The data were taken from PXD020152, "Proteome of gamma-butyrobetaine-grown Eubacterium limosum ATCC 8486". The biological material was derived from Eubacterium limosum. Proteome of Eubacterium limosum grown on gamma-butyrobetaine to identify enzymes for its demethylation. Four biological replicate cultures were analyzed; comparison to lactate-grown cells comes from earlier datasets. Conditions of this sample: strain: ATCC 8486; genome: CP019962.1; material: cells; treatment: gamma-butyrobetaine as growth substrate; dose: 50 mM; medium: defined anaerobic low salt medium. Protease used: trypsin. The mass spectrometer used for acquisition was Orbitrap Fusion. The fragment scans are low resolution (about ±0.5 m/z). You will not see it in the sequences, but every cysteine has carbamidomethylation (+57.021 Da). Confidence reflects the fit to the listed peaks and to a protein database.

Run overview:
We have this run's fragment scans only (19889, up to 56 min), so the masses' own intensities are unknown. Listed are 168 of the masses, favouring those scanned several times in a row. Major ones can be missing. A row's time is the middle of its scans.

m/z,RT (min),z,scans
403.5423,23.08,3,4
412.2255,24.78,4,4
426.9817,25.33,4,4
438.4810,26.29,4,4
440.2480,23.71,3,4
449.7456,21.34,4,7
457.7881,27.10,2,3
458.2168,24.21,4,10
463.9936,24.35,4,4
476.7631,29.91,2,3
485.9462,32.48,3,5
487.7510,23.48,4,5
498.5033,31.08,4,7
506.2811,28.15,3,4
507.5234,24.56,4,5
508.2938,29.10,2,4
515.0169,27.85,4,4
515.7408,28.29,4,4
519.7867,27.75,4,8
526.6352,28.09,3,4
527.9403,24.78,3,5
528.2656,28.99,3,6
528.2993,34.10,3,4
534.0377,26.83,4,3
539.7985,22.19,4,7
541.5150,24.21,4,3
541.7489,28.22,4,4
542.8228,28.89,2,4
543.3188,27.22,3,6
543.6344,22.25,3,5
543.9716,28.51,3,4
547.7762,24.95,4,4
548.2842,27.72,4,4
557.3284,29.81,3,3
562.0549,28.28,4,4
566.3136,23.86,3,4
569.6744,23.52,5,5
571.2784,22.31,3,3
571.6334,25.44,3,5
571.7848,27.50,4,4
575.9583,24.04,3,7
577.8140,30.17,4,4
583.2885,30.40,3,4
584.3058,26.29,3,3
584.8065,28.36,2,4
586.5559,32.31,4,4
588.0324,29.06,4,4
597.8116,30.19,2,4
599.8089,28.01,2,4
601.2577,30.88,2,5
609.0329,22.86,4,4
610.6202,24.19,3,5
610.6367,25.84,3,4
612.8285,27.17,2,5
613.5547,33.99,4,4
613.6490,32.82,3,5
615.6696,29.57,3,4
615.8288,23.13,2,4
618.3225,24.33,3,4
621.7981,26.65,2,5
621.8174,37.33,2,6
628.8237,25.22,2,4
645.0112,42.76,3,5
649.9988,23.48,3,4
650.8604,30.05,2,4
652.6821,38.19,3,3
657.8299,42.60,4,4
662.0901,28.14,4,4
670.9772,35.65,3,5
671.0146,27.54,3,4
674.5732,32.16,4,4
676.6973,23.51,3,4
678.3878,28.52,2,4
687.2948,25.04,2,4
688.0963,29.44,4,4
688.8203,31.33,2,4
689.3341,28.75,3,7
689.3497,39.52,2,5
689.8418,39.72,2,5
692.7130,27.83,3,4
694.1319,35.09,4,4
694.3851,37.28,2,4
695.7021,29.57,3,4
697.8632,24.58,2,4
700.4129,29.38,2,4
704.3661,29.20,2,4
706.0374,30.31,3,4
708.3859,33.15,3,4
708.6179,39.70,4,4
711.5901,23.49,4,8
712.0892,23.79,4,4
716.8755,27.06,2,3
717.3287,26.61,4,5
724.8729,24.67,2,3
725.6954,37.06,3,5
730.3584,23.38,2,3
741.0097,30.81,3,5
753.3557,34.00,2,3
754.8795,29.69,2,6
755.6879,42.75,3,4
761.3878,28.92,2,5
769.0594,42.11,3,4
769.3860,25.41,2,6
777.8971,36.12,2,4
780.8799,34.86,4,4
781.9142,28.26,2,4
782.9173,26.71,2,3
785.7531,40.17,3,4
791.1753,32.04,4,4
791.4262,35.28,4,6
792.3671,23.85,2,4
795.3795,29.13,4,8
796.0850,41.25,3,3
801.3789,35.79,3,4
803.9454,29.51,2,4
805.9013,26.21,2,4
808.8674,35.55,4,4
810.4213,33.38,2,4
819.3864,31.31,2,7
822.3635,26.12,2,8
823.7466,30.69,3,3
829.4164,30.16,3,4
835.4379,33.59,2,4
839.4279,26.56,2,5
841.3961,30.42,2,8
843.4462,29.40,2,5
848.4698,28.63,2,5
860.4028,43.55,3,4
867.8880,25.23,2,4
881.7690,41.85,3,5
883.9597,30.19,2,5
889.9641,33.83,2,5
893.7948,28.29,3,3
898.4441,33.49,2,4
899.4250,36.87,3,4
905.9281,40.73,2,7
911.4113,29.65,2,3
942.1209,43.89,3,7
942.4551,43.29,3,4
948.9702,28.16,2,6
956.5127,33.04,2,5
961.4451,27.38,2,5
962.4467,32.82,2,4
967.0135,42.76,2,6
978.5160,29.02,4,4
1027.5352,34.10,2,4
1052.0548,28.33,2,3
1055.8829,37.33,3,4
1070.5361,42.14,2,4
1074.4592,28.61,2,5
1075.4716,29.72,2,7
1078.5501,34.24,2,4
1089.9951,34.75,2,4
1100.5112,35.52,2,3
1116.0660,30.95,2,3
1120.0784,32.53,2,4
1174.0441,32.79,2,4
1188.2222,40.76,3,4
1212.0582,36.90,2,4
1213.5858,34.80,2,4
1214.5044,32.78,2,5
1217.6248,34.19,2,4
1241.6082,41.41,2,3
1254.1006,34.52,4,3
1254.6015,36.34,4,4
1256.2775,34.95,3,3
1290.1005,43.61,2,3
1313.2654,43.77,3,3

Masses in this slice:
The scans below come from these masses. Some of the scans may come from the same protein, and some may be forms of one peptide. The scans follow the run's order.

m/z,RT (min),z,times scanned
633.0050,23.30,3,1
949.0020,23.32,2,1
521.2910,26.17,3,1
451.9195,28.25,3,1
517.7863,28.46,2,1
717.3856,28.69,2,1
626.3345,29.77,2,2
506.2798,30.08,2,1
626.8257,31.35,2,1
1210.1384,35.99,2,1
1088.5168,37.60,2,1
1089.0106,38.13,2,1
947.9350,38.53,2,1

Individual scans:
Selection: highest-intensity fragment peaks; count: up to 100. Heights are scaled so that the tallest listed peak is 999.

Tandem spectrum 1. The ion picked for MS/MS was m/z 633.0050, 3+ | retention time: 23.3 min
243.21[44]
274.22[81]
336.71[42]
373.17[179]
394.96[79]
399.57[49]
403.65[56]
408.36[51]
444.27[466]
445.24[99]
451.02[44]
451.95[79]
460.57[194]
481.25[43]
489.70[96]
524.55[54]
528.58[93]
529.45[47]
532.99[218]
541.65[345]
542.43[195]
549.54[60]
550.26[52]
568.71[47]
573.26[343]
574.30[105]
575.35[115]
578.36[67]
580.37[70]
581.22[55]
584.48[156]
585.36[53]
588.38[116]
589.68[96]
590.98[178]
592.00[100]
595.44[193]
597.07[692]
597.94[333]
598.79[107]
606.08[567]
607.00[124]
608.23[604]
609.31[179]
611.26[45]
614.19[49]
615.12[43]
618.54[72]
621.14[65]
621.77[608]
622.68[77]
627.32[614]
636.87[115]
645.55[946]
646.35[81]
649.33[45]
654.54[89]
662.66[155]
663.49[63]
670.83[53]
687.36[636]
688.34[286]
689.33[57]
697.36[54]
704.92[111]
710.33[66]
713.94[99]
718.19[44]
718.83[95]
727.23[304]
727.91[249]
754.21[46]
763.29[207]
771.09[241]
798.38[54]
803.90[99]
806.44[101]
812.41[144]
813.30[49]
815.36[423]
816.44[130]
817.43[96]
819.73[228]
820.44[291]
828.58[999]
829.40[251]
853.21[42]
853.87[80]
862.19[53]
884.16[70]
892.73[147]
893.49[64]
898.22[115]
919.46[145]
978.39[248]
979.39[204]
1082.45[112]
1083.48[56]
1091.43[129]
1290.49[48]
Leading candidate: IKDNHPTLYQNEAVVR
Assignment confidence: 0.99
Fragment matches: y2 = 274.22 | y3 = 373.17 | b7 2+ = 403.65 | y7 2+ = 408.36 | y4 = 444.27 | y4 M+1 = 445.24 | y8 2+ = 489.70 | b9 2+ = 541.65 | y5 = 573.26 | y5 M+1 = 574.30 | y15 3+ = 595.44 | y10 2+ = 597.07 | b10 2+ = 606.08 | b5 = 608.23 | b5 M+1 = 609.31 | precursor-H2O 3+ = 627.32 | y11 2+ = 645.55 | b11 2+ = 662.66 | y6 = 687.36 | y6 M+1 = 688.34 | y12-H2O 2+ = 704.92 | y12 2+ = 713.94 | b12 2+ = 727.23 | b13 2+ = 763.29 | y13 2+ = 771.09 | y7-NH3 = 798.38 | b7 = 806.44 | b14 2+ = 812.41 | y7 = 815.36 | y7 M+1 = 816.44 | y14 2+ = 828.58 | y15 2+ = 892.73 | b8 = 919.46 | y8 = 978.39 | b9 = 1082.45 | b9 M+1 = 1083.48 | y9 = 1091.43

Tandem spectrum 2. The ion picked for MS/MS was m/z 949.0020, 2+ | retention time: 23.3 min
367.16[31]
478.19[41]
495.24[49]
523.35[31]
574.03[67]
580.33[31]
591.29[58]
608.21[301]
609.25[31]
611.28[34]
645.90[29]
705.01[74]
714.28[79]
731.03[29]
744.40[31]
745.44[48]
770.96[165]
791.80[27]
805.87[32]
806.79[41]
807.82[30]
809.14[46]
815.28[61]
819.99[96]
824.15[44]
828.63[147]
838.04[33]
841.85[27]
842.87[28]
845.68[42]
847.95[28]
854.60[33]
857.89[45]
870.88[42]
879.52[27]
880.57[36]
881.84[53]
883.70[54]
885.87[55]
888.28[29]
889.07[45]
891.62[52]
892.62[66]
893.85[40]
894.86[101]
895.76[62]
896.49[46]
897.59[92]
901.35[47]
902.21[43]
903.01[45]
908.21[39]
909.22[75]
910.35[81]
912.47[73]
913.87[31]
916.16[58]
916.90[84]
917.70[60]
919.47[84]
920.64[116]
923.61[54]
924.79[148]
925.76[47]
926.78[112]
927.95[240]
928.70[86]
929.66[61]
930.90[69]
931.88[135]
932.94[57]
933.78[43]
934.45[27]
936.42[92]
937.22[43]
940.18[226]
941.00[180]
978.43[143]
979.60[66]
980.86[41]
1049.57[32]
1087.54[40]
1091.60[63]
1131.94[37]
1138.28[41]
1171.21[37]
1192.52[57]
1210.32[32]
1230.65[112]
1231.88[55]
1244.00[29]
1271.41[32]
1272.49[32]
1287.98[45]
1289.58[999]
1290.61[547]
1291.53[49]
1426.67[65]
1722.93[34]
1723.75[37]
Same neutral mass as scan 1, at another charge and at about the same time. Recurring here: scan 1's b5, b8, y7, y8, y13 2+ and y14 2+.
Leading candidate: IKDNHPTLYQNEAVVR
Assignment confidence: 0.99
Fragment matches: a5 = 580.33 | b5-NH3 = 591.29 | b5 = 608.21 | b5 M+1 = 609.25 | y13 2+ = 770.96 | y7 = 815.28 | y14 2+ = 828.63 | b8-H2O = 901.35 | b8 = 919.47 | precursor-H2O 2+ = 940.18 | y8 = 978.43 | y8 M+1 = 979.60 | y11 = 1289.58 | y11 M+1 = 1290.61 | y12 = 1426.67 | b15 = 1722.93 | b15 M+1 = 1723.75

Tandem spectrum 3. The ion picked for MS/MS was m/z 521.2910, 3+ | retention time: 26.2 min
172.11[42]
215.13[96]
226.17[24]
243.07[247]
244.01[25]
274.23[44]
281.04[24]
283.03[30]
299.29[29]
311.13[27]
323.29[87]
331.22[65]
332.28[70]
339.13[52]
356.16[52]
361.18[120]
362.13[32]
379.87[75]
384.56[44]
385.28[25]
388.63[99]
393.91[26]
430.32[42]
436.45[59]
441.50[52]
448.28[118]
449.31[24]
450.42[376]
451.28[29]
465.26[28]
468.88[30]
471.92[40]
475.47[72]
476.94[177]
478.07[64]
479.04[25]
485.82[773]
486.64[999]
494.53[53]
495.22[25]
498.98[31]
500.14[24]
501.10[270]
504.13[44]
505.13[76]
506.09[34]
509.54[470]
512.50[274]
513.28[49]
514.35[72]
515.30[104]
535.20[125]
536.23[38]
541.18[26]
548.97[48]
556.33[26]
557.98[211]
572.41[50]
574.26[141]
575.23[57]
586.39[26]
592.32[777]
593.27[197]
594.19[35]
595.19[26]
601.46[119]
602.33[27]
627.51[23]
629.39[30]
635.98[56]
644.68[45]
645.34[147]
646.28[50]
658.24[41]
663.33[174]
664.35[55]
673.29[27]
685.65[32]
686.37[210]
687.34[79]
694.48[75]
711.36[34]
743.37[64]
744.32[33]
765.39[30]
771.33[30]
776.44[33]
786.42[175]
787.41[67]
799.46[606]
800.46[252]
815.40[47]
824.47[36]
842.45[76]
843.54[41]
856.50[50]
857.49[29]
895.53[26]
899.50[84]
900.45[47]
Leading candidate: KTQDLSILAGSSSVR
Assignment confidence: 0.99
Fragment matches: y2 = 274.23 | y7-H2O 2+ = 323.29 | y3 = 361.18 | y3 M+1 = 362.13 | y8 2+ = 388.63 | y4 = 448.28 | y4 M+1 = 449.31 | b8 2+ = 450.42 | b9-H2O 2+ = 476.94 | b9 2+ = 485.82 | precursor-H2O 3+ = 515.30 | y5 = 535.20 | y5 M+1 = 536.23 | b11 2+ = 557.98 | y6-H2O = 574.26 | b5 = 586.39 | y6 = 592.32 | y6 M+1 = 593.27 | b12 2+ = 601.46 | y7 = 663.33 | y7 M+1 = 664.35 | b6 = 673.29 | y8 = 776.44 | b7 = 786.42 | b7 M+1 = 787.41 | b8 = 899.50 | b8 M+1 = 900.45

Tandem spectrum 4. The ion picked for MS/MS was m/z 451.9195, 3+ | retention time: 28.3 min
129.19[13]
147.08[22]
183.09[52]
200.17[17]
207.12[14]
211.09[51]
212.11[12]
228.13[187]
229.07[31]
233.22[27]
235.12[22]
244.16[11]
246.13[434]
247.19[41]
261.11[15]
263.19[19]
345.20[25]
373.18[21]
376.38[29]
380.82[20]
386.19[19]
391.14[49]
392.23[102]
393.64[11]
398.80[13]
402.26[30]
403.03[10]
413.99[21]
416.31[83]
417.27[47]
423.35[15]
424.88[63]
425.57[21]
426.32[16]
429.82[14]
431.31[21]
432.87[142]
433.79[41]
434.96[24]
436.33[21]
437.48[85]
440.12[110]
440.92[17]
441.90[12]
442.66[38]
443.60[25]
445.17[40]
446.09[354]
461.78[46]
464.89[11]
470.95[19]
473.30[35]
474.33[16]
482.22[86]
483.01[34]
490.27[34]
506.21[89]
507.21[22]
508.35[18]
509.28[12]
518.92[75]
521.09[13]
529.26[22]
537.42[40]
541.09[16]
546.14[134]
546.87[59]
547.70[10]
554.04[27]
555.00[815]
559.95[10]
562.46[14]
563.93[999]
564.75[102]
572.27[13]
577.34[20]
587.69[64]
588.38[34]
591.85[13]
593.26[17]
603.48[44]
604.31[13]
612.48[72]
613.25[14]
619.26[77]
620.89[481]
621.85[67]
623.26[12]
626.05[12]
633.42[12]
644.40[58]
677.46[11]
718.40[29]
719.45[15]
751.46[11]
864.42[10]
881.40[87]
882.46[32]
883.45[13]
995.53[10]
Leading candidate: LNYVIFDKDVK
Assignment confidence: 0.99
Fragment matches: y1 = 147.08 | b2-NH3 = 211.09 | b2 = 228.13 | y2 = 246.13 | b3-H2O = 373.18 | b3 = 391.14 | y7 2+ = 432.87 | precursor-H2O 3+ = 446.09 | y8 2+ = 482.22 | b4 = 490.27 | b9-H2O 2+ or b9-NH3 2+ = 546.14 | b9 2+ = 555.00 | y9 2+ = 563.93 | b5 = 603.48 | y10 2+ = 620.89

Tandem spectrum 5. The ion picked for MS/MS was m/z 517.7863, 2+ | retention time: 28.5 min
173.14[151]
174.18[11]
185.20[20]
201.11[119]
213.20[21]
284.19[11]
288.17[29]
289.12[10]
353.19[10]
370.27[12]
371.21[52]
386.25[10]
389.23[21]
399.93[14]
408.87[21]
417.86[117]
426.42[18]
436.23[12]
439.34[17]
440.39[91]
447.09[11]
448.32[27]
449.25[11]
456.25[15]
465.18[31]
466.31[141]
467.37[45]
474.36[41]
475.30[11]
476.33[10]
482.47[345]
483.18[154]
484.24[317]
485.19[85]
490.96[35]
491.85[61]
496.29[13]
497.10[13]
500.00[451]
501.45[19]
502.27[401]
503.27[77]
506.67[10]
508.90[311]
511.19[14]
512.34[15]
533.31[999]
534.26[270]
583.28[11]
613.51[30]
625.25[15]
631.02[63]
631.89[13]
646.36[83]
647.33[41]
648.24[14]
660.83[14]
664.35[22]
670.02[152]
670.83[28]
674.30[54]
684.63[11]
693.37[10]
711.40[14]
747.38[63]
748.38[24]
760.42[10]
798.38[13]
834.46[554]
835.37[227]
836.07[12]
Leading candidate: SISTLPFGGR
Assignment confidence: 0.99
Fragment matches: a2 = 173.14 | b2 = 201.11 | b3 = 288.17 | b4-H2O = 371.21 | b4 = 389.23 | y8 2+ = 417.86 | b5-H2O = 484.24 | b5-H2O M+1 = 485.19 | b5 = 502.27 | b5 M+1 = 503.27 | precursor-H2O 2+ = 508.90 | y5 = 533.31 | y5 M+1 = 534.26 | y6 = 646.36 | y6 M+1 = 647.33 | y7 = 747.38 | y7 M+1 = 748.38 | y8 = 834.46 | y8 M+1 = 835.37

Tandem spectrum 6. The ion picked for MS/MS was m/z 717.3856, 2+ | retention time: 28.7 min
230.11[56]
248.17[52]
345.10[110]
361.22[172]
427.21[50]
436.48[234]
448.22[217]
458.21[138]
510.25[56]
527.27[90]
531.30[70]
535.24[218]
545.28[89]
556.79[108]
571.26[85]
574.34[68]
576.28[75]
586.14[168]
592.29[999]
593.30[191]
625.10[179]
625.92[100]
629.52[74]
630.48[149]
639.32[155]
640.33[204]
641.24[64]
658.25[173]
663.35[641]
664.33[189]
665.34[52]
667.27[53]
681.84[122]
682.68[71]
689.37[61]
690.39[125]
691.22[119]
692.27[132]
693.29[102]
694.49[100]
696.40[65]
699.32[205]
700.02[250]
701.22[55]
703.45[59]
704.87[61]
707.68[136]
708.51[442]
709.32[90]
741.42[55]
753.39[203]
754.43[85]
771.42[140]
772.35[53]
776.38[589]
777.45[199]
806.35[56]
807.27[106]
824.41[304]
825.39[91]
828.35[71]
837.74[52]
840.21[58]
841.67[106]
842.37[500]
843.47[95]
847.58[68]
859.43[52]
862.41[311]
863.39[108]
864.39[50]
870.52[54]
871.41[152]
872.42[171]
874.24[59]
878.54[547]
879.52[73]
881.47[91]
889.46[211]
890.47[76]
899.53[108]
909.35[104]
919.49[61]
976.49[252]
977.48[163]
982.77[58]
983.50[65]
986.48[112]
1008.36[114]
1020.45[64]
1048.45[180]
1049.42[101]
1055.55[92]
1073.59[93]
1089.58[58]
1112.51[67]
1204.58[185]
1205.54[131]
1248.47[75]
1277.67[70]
Relative to scan 3, the neutral mass is about 128.09 Da lighter. Recurring here: that scan's y3, y4, y5, y6, y7 and y8. Shifted by that mass: scan 3's b5 to 458.21 (b4 here), b7 to 658.25 (b6 here), b8 to 771.42 (b7 here).
Leading candidate: TQDLSILAGSSSVR
Assignment confidence: 0.99
Fragment matches: b2 = 230.11 | b3 = 345.10 | y3 = 361.22 | y4 = 448.22 | b4 = 458.21 | b5-H2O = 527.27 | y5 = 535.24 | b5 or y11 2+ = 545.28 | y6-H2O = 574.34 | y6 = 592.29 | y6 M+1 = 593.30 | b6-H2O = 640.33 | b6 = 658.25 | y7 = 663.35 | y7 M+1 = 664.33 | precursor-H2O 2+ = 708.51 | b7-H2O = 753.39 | b7-H2O M+1 = 754.43 | b7 = 771.42 | b7 M+1 = 772.35 | y8 = 776.38 | y8 M+1 = 777.45 | b8-H2O = 824.41 | b8 = 842.37 | b8 M+1 = 843.47 | y9-H2O or a9 = 871.41 | y9-NH3 = 872.42 | b9-H2O = 881.47 | y9 = 889.46 | y9 M+1 = 890.47 | b9 = 899.53 | y10 = 976.49 | y10 M+1 = 977.48 | b10 = 986.48 | b11-H2O = 1055.55 | b11 = 1073.59 | y11 = 1089.58 | y12 = 1204.58 | y12 M+1 = 1205.54

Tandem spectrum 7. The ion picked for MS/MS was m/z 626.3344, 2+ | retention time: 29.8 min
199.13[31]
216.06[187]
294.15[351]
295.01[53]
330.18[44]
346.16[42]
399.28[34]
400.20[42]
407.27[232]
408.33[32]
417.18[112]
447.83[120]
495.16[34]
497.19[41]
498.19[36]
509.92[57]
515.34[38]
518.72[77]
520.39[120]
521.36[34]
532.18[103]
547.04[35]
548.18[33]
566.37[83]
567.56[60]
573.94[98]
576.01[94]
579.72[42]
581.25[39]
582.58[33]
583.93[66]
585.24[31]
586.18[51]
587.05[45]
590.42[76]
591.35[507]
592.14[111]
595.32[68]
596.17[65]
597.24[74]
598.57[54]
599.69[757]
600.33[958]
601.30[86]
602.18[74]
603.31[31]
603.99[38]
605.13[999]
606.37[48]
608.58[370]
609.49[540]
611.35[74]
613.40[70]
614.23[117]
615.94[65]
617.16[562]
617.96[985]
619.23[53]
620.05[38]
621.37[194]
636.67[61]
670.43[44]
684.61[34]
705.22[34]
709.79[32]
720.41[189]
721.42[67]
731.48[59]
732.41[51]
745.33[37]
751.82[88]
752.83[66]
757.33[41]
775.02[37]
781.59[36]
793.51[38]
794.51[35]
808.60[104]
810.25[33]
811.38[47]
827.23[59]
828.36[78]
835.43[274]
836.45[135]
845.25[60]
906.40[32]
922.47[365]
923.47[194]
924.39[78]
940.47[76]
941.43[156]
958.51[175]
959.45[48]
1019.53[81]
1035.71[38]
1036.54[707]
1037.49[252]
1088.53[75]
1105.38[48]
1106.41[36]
Leading candidate: TNNSDVTLIFK
Assignment confidence: 0.99
Fragment matches: b2-NH3 = 199.13 | b2 = 216.06 | y2 = 294.15 | b3 = 330.18 | b4-NH3 = 400.20 | y3 = 407.27 | y3 M+1 = 408.33 | b4 = 417.18 | y4 = 520.39 | y4 M+1 = 521.36 | b5 = 532.18 | y10 2+ = 576.01 | b6-NH3 = 614.23 | precursor-H2O 2+ = 617.16 | y5 = 621.37 | y6 = 720.41 | y6 M+1 = 721.42 | b8-NH3 = 828.36 | y7 = 835.43 | y7 M+1 = 836.45 | y8 = 922.47 | y8 M+1 = 923.47 | b9-H2O = 940.47 | b9-NH3 = 941.43 | b9 = 958.51 | b9 M+1 = 959.45 | y9-NH3 = 1019.53 | y9 = 1036.54 | y9 M+1 = 1037.49 | b10-NH3 = 1088.53

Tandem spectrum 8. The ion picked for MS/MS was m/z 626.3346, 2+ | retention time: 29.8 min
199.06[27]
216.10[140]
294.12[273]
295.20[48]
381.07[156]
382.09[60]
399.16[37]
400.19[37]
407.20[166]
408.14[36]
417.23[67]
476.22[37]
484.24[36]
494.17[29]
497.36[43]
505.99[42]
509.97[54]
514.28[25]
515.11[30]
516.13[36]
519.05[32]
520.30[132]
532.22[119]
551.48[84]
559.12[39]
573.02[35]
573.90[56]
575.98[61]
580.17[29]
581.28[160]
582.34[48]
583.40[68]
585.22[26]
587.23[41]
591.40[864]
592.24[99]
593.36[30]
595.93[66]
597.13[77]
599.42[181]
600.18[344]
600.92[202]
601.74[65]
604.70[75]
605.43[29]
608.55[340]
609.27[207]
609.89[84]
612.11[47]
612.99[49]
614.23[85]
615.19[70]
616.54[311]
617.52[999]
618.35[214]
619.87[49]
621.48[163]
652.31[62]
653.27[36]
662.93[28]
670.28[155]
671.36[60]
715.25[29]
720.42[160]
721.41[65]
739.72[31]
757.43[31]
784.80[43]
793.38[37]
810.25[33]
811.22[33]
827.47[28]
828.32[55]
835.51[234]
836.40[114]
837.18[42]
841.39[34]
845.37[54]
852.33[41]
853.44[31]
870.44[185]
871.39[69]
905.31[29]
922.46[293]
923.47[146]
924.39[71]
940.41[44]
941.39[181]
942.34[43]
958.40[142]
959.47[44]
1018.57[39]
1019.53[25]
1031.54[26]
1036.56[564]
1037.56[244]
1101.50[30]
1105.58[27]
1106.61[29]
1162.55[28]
The same precursor as scan 7 and at about the same time. The peaks in common include scan 7's y2, y3, y4, y5, y6, y7, y8 and y9.
Leading candidate: TNNSDVTLIFK
Assignment confidence: 0.99
Fragment matches: b2-NH3 = 199.06 | b2 = 216.10 | y2 = 294.12 | b4-H2O = 399.16 | y3 = 407.20 | y3 M+1 = 408.14 | b4 = 417.23 | b5-NH3 = 515.11 | y4 = 520.30 | b5 = 532.22 | b6-NH3 = 614.23 | precursor-H2O 2+ = 617.52 | y5 = 621.48 | b7-NH3 = 715.25 | y6 = 720.42 | y6 M+1 = 721.41 | b8-NH3 = 828.32 | y7 = 835.51 | y7 M+1 = 836.40 | b8 = 845.37 | y8 = 922.46 | y8 M+1 = 923.47 | b9-H2O = 940.41 | b9-NH3 = 941.39 | b9-NH3 M+1 = 942.34 | b9 = 958.40 | b9 M+1 = 959.47 | y9-H2O = 1018.57 | y9 = 1036.56 | y9 M+1 = 1037.56 | b10 = 1105.58

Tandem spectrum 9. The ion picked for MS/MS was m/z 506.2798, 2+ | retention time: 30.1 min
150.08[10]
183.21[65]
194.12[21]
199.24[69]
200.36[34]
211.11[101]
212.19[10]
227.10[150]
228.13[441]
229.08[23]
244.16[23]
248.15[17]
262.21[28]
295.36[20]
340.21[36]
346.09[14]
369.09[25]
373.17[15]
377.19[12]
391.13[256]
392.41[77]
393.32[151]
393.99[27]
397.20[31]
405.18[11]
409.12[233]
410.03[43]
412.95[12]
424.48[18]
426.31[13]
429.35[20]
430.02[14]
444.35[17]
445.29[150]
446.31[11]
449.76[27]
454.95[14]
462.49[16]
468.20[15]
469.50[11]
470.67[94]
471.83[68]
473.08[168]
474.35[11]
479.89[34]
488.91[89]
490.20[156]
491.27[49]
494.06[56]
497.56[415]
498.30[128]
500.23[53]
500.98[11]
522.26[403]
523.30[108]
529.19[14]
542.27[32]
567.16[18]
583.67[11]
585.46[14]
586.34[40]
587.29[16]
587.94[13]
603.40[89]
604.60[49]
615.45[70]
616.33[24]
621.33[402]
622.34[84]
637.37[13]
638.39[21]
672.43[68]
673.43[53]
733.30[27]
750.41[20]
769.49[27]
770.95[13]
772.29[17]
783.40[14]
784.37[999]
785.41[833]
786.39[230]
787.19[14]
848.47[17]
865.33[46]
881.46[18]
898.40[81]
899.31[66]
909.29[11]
Against scan 4, this peptide measures about 342.19 Da lighter. The peaks in common include that scan's b2, b3, b4 and b5. Moved by the same mass, divided by the ion's charge: scan 4's y10 2+ to 449.76 (y7 2+ here).
Leading candidate: LNYVIFDK
Assignment confidence: 0.99
Fragment matches: b2-NH3 = 211.11 | b2 = 228.13 | y2-H2O = 244.16 | y2 = 262.21 | b3 = 391.13 | y3 = 409.12 | y3 M+1 = 410.03 | y7 2+ = 449.76 | b4 = 490.20 | b4 M+1 = 491.27 | precursor-H2O 2+ = 497.56 | y4 = 522.26 | y4 M+1 = 523.30 | b5-NH3 = 586.34 | b5-NH3 M+1 = 587.29 | b5 = 603.40 | y5 = 621.33 | y5 M+1 = 622.34 | b6-NH3 = 733.30 | b6 = 750.41 | y6 = 784.37 | b7 = 865.33 | y7 = 898.40

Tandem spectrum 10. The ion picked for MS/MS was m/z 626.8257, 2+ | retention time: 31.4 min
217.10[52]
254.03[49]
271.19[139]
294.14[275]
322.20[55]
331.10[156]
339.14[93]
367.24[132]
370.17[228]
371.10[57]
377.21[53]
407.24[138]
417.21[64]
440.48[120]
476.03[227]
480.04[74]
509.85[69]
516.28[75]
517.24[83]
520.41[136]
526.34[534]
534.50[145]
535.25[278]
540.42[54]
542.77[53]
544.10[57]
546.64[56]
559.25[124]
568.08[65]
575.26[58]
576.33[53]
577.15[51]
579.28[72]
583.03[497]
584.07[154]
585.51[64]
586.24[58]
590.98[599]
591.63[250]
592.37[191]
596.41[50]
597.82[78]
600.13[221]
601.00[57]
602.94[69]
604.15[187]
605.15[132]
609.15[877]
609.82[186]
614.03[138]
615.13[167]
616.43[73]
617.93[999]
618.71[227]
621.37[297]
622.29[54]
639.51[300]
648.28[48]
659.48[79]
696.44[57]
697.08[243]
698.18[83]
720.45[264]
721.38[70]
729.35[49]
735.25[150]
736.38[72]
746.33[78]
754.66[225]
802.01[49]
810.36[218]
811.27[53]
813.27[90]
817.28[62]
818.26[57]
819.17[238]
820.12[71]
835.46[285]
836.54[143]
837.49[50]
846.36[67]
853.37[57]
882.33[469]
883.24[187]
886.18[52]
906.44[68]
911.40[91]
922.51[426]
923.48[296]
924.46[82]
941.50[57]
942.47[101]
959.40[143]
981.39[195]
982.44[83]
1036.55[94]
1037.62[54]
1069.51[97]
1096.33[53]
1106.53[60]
Against scan 8, the neutral mass is about 0.98 Da heavier. Shared peaks include that scan's y2, y3, y4, y5, y6, y7, y8 and y9.
Leading candidate: TN(+0.98)NSDVTLIFK
Assignment confidence: 0.85
Other possibilities: TNN(+0.98)SDVTLIFK [0.15]
The site of the modification is ambiguous.
Fragment matches, taking the likeliest candidate: b2 = 217.10 | y2 = 294.14 | b3 = 331.10 | y3 = 407.24 | y4 = 520.41 | b6-NH3 = 615.13 | precursor-H2O 2+ = 617.93 | y5 = 621.37 | y5 M+1 = 622.29 | y6 = 720.45 | y6 M+1 = 721.38 | y7 = 835.46 | y7 M+1 = 836.54 | b8 = 846.36 | y8 = 922.51 | y8 M+1 = 923.48 | b9-H2O = 941.50 | b9-NH3 = 942.47 | b9 = 959.40 | y9 = 1036.55 | y9 M+1 = 1037.62 | b10 = 1106.53

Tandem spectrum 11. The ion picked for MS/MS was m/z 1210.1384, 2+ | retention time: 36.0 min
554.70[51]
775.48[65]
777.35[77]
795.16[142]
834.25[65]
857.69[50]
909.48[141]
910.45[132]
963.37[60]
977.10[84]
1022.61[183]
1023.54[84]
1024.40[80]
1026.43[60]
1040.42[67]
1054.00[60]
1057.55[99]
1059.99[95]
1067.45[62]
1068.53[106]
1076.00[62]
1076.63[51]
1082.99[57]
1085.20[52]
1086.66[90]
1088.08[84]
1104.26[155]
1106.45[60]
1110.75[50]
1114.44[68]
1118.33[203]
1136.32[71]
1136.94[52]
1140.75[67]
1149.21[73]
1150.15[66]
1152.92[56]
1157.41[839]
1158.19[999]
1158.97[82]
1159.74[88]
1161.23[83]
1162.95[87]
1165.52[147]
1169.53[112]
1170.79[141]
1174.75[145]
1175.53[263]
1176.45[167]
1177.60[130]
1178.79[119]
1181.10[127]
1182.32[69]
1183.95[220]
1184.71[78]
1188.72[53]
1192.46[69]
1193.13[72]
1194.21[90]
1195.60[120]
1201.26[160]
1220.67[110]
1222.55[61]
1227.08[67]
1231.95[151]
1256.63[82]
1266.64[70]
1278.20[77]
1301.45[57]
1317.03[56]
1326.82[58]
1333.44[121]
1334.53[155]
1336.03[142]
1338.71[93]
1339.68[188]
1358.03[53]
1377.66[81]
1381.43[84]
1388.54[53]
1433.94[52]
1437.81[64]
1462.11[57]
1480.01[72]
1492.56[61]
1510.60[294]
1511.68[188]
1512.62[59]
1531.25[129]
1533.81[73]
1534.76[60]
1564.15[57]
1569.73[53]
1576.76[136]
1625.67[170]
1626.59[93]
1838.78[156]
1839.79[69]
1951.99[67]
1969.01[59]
Leading candidate: AIGIILNVDGDNSDLNELLQHR
Assignment confidence: 0.99
Fragment matches: y6 = 795.16 | b9 or y7 = 909.48 | y8 = 1022.61 | y8 M+1 = 1023.54 | y20 2+ = 1118.33 | y21 2+ = 1174.75 | b12 = 1195.60 | precursor-H2O 2+ = 1201.26 | y11 = 1338.71 | y13 or b15 = 1510.60 | y14 = 1625.67 | y14 M+1 = 1626.59 | y16 = 1838.78 | y16 M+1 = 1839.79

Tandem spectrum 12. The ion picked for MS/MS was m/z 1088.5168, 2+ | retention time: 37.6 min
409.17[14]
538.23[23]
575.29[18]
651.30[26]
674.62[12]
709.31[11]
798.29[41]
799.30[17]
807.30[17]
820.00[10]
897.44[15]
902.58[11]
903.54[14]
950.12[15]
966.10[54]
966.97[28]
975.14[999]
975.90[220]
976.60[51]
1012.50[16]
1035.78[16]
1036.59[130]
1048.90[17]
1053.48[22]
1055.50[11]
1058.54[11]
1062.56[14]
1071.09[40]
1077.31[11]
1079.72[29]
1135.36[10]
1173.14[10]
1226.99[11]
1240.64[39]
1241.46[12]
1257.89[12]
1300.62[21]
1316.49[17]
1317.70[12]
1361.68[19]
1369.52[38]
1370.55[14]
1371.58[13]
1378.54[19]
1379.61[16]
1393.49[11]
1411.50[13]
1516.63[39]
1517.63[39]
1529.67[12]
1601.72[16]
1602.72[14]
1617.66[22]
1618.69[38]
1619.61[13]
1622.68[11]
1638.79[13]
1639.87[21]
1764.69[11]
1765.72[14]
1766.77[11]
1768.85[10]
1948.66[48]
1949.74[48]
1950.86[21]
Leading candidate: VQPSFTFENNDVFLEFDK
Assignment confidence: 0.99
Fragment matches: y3 = 409.17 | y4 = 538.23 | y5 = 651.30 | y6 = 798.29 | y6 M+1 = 799.30 | y16-H2O 2+ = 966.10 | y16 2+ = 975.14 | y10 = 1240.64 | y10 M+1 = 1241.46 | y11 = 1369.52 | y11 M+1 = 1370.55 | b12 = 1378.54 | b12 M+1 = 1379.61 | y12 = 1516.63 | y12 M+1 = 1517.63 | y13 = 1617.66

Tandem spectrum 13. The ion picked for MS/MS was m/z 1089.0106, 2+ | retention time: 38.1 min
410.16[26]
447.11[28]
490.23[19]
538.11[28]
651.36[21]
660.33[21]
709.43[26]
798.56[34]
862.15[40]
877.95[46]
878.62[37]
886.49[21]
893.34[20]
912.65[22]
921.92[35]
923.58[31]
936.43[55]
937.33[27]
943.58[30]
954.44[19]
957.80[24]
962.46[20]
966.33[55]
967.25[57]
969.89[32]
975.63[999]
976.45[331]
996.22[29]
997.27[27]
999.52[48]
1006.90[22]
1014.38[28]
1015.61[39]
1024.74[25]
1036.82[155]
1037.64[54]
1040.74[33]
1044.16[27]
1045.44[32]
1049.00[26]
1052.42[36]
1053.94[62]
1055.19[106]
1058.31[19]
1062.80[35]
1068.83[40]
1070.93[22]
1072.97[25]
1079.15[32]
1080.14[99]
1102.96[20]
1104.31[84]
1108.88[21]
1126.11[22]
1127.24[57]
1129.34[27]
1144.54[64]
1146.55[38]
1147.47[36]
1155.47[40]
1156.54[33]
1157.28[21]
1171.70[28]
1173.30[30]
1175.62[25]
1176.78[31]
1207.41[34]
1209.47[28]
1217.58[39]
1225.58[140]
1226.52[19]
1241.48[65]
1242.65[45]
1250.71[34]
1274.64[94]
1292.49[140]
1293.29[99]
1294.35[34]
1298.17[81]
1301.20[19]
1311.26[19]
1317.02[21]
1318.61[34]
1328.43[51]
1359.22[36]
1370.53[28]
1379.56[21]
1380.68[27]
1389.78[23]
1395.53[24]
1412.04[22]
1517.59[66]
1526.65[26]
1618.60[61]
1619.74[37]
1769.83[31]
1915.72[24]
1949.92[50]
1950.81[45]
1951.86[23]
Relative to scan 12, this peptide measures about 0.99 Da heavier. The peaks in common include that scan's y4, y5 and y16 2+.
Leading candidate: VQPSFTFENN(+0.98)DVFLEFDK
Assignment confidence: 0.60
Other possibilities: VQPSFTFEN(+0.98)NDVFLEFDK [0.25]
The site of the modification is ambiguous.
Fragment matches, taking the likeliest candidate: y4 = 538.11 | y5 = 651.36 | b6 = 660.33 | b8 = 936.43 | b8 M+1 = 937.33 | y16 2+ = 975.63 | precursor-H2O 2+ = 1080.14 | y10 = 1241.48 | y10 M+1 = 1242.65 | y11 = 1370.53 | b12 = 1379.56 | y12 = 1517.59 | b13 = 1526.65 | y13 = 1618.60 | y13 M+1 = 1619.74 | b16 = 1915.72 | y16 = 1949.92 | y16 M+1 = 1950.81

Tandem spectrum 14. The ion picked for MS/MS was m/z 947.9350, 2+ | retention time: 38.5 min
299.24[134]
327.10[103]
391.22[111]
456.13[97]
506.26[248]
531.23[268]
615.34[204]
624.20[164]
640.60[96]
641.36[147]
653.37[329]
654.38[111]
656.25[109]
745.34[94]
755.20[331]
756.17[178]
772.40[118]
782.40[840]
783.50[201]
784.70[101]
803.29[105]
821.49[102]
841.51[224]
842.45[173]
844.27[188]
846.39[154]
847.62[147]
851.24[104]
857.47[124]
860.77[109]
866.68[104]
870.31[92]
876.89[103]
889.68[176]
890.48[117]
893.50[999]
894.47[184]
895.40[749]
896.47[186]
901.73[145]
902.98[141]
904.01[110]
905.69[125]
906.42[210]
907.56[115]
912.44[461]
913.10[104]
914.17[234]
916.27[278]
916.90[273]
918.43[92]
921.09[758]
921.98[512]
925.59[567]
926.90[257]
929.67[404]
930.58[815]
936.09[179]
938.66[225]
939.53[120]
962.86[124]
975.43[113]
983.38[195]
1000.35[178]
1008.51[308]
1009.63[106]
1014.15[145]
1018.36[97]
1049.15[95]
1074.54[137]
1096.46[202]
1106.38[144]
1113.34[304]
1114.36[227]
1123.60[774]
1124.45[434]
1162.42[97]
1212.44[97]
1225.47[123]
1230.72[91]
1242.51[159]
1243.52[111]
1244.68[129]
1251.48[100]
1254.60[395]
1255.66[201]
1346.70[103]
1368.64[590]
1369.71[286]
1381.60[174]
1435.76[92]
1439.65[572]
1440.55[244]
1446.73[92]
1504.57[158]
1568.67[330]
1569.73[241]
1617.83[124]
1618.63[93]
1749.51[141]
Leading candidate: YYEANMDLLEFDIMK
Assignment confidence: 0.99
Fragment matches: b2 = 327.10 | y3 = 391.22 | b3 = 456.13 | y4 = 506.26 | b5-NH3 = 624.20 | b5 = 641.36 | y5 = 653.37 | y5 M+1 = 654.38 | b6-NH3 = 755.20 | b6-NH3 M+1 = 756.17 | b6 = 772.40 | y6 = 782.40 | y6 M+1 = 783.50 | b7-NH3 = 870.31 | y7 = 895.40 | y7 M+1 = 896.47 | b8-NH3 = 983.38 | b8 = 1000.35 | y8 = 1008.51 | y8 M+1 = 1009.63 | b9-NH3 = 1096.46 | b9 = 1113.34 | b9 M+1 = 1114.36 | y9 = 1123.60 | y9 M+1 = 1124.45 | b10-NH3 = 1225.47 | b10 = 1242.51 | b10 M+1 = 1243.52 | y10 = 1254.60 | y10 M+1 = 1255.66 | y11 = 1368.64 | y11 M+1 = 1369.71 | y12 = 1439.65 | y12 M+1 = 1440.55 | b12 = 1504.57 | y13 = 1568.67 | y13 M+1 = 1569.73 | b13 = 1617.83

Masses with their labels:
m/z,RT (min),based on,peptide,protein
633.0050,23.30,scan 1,IKDNHPTLYQNEAVVR,glgD
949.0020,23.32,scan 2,IKDNHPTLYQNEAVVR,glgD
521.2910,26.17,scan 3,KTQDLSILAGSSSVR,glgD
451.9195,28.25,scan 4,LNYVIFDKDVK,glgD
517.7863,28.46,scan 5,SISTLPFGGR,glgD
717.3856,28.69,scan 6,TQDLSILAGSSSVR,glgD
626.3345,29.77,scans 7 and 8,TNNSDVTLIFK,glgD
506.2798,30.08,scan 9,LNYVIFDK,glgD
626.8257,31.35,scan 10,TN(+0.98)NSDVTLIFK (site uncertain),glgD
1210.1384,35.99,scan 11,AIGIILNVDGDNSDLNELLQHR,glgD
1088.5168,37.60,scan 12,VQPSFTFENNDVFLEFDK,glgD
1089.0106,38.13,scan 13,VQPSFTFENN(+0.98)DVFLEFDK (site uncertain),glgD
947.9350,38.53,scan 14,YYEANMDLLEFDIMK,glgD

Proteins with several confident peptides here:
- Scans 1, 2, 3, 4, 5, 6, 7, 8, 9, 10, 11, 12, 13 and 14: 10 peptides of Glucose-1-phosphate adenylyltransferase subunit GlgD (glgD, A0AAC9QTD6). These scans cover residues 4-35, 80-94, 143-153, 155-172, 247-261, 274-289 and 337-347 of its 370 residues.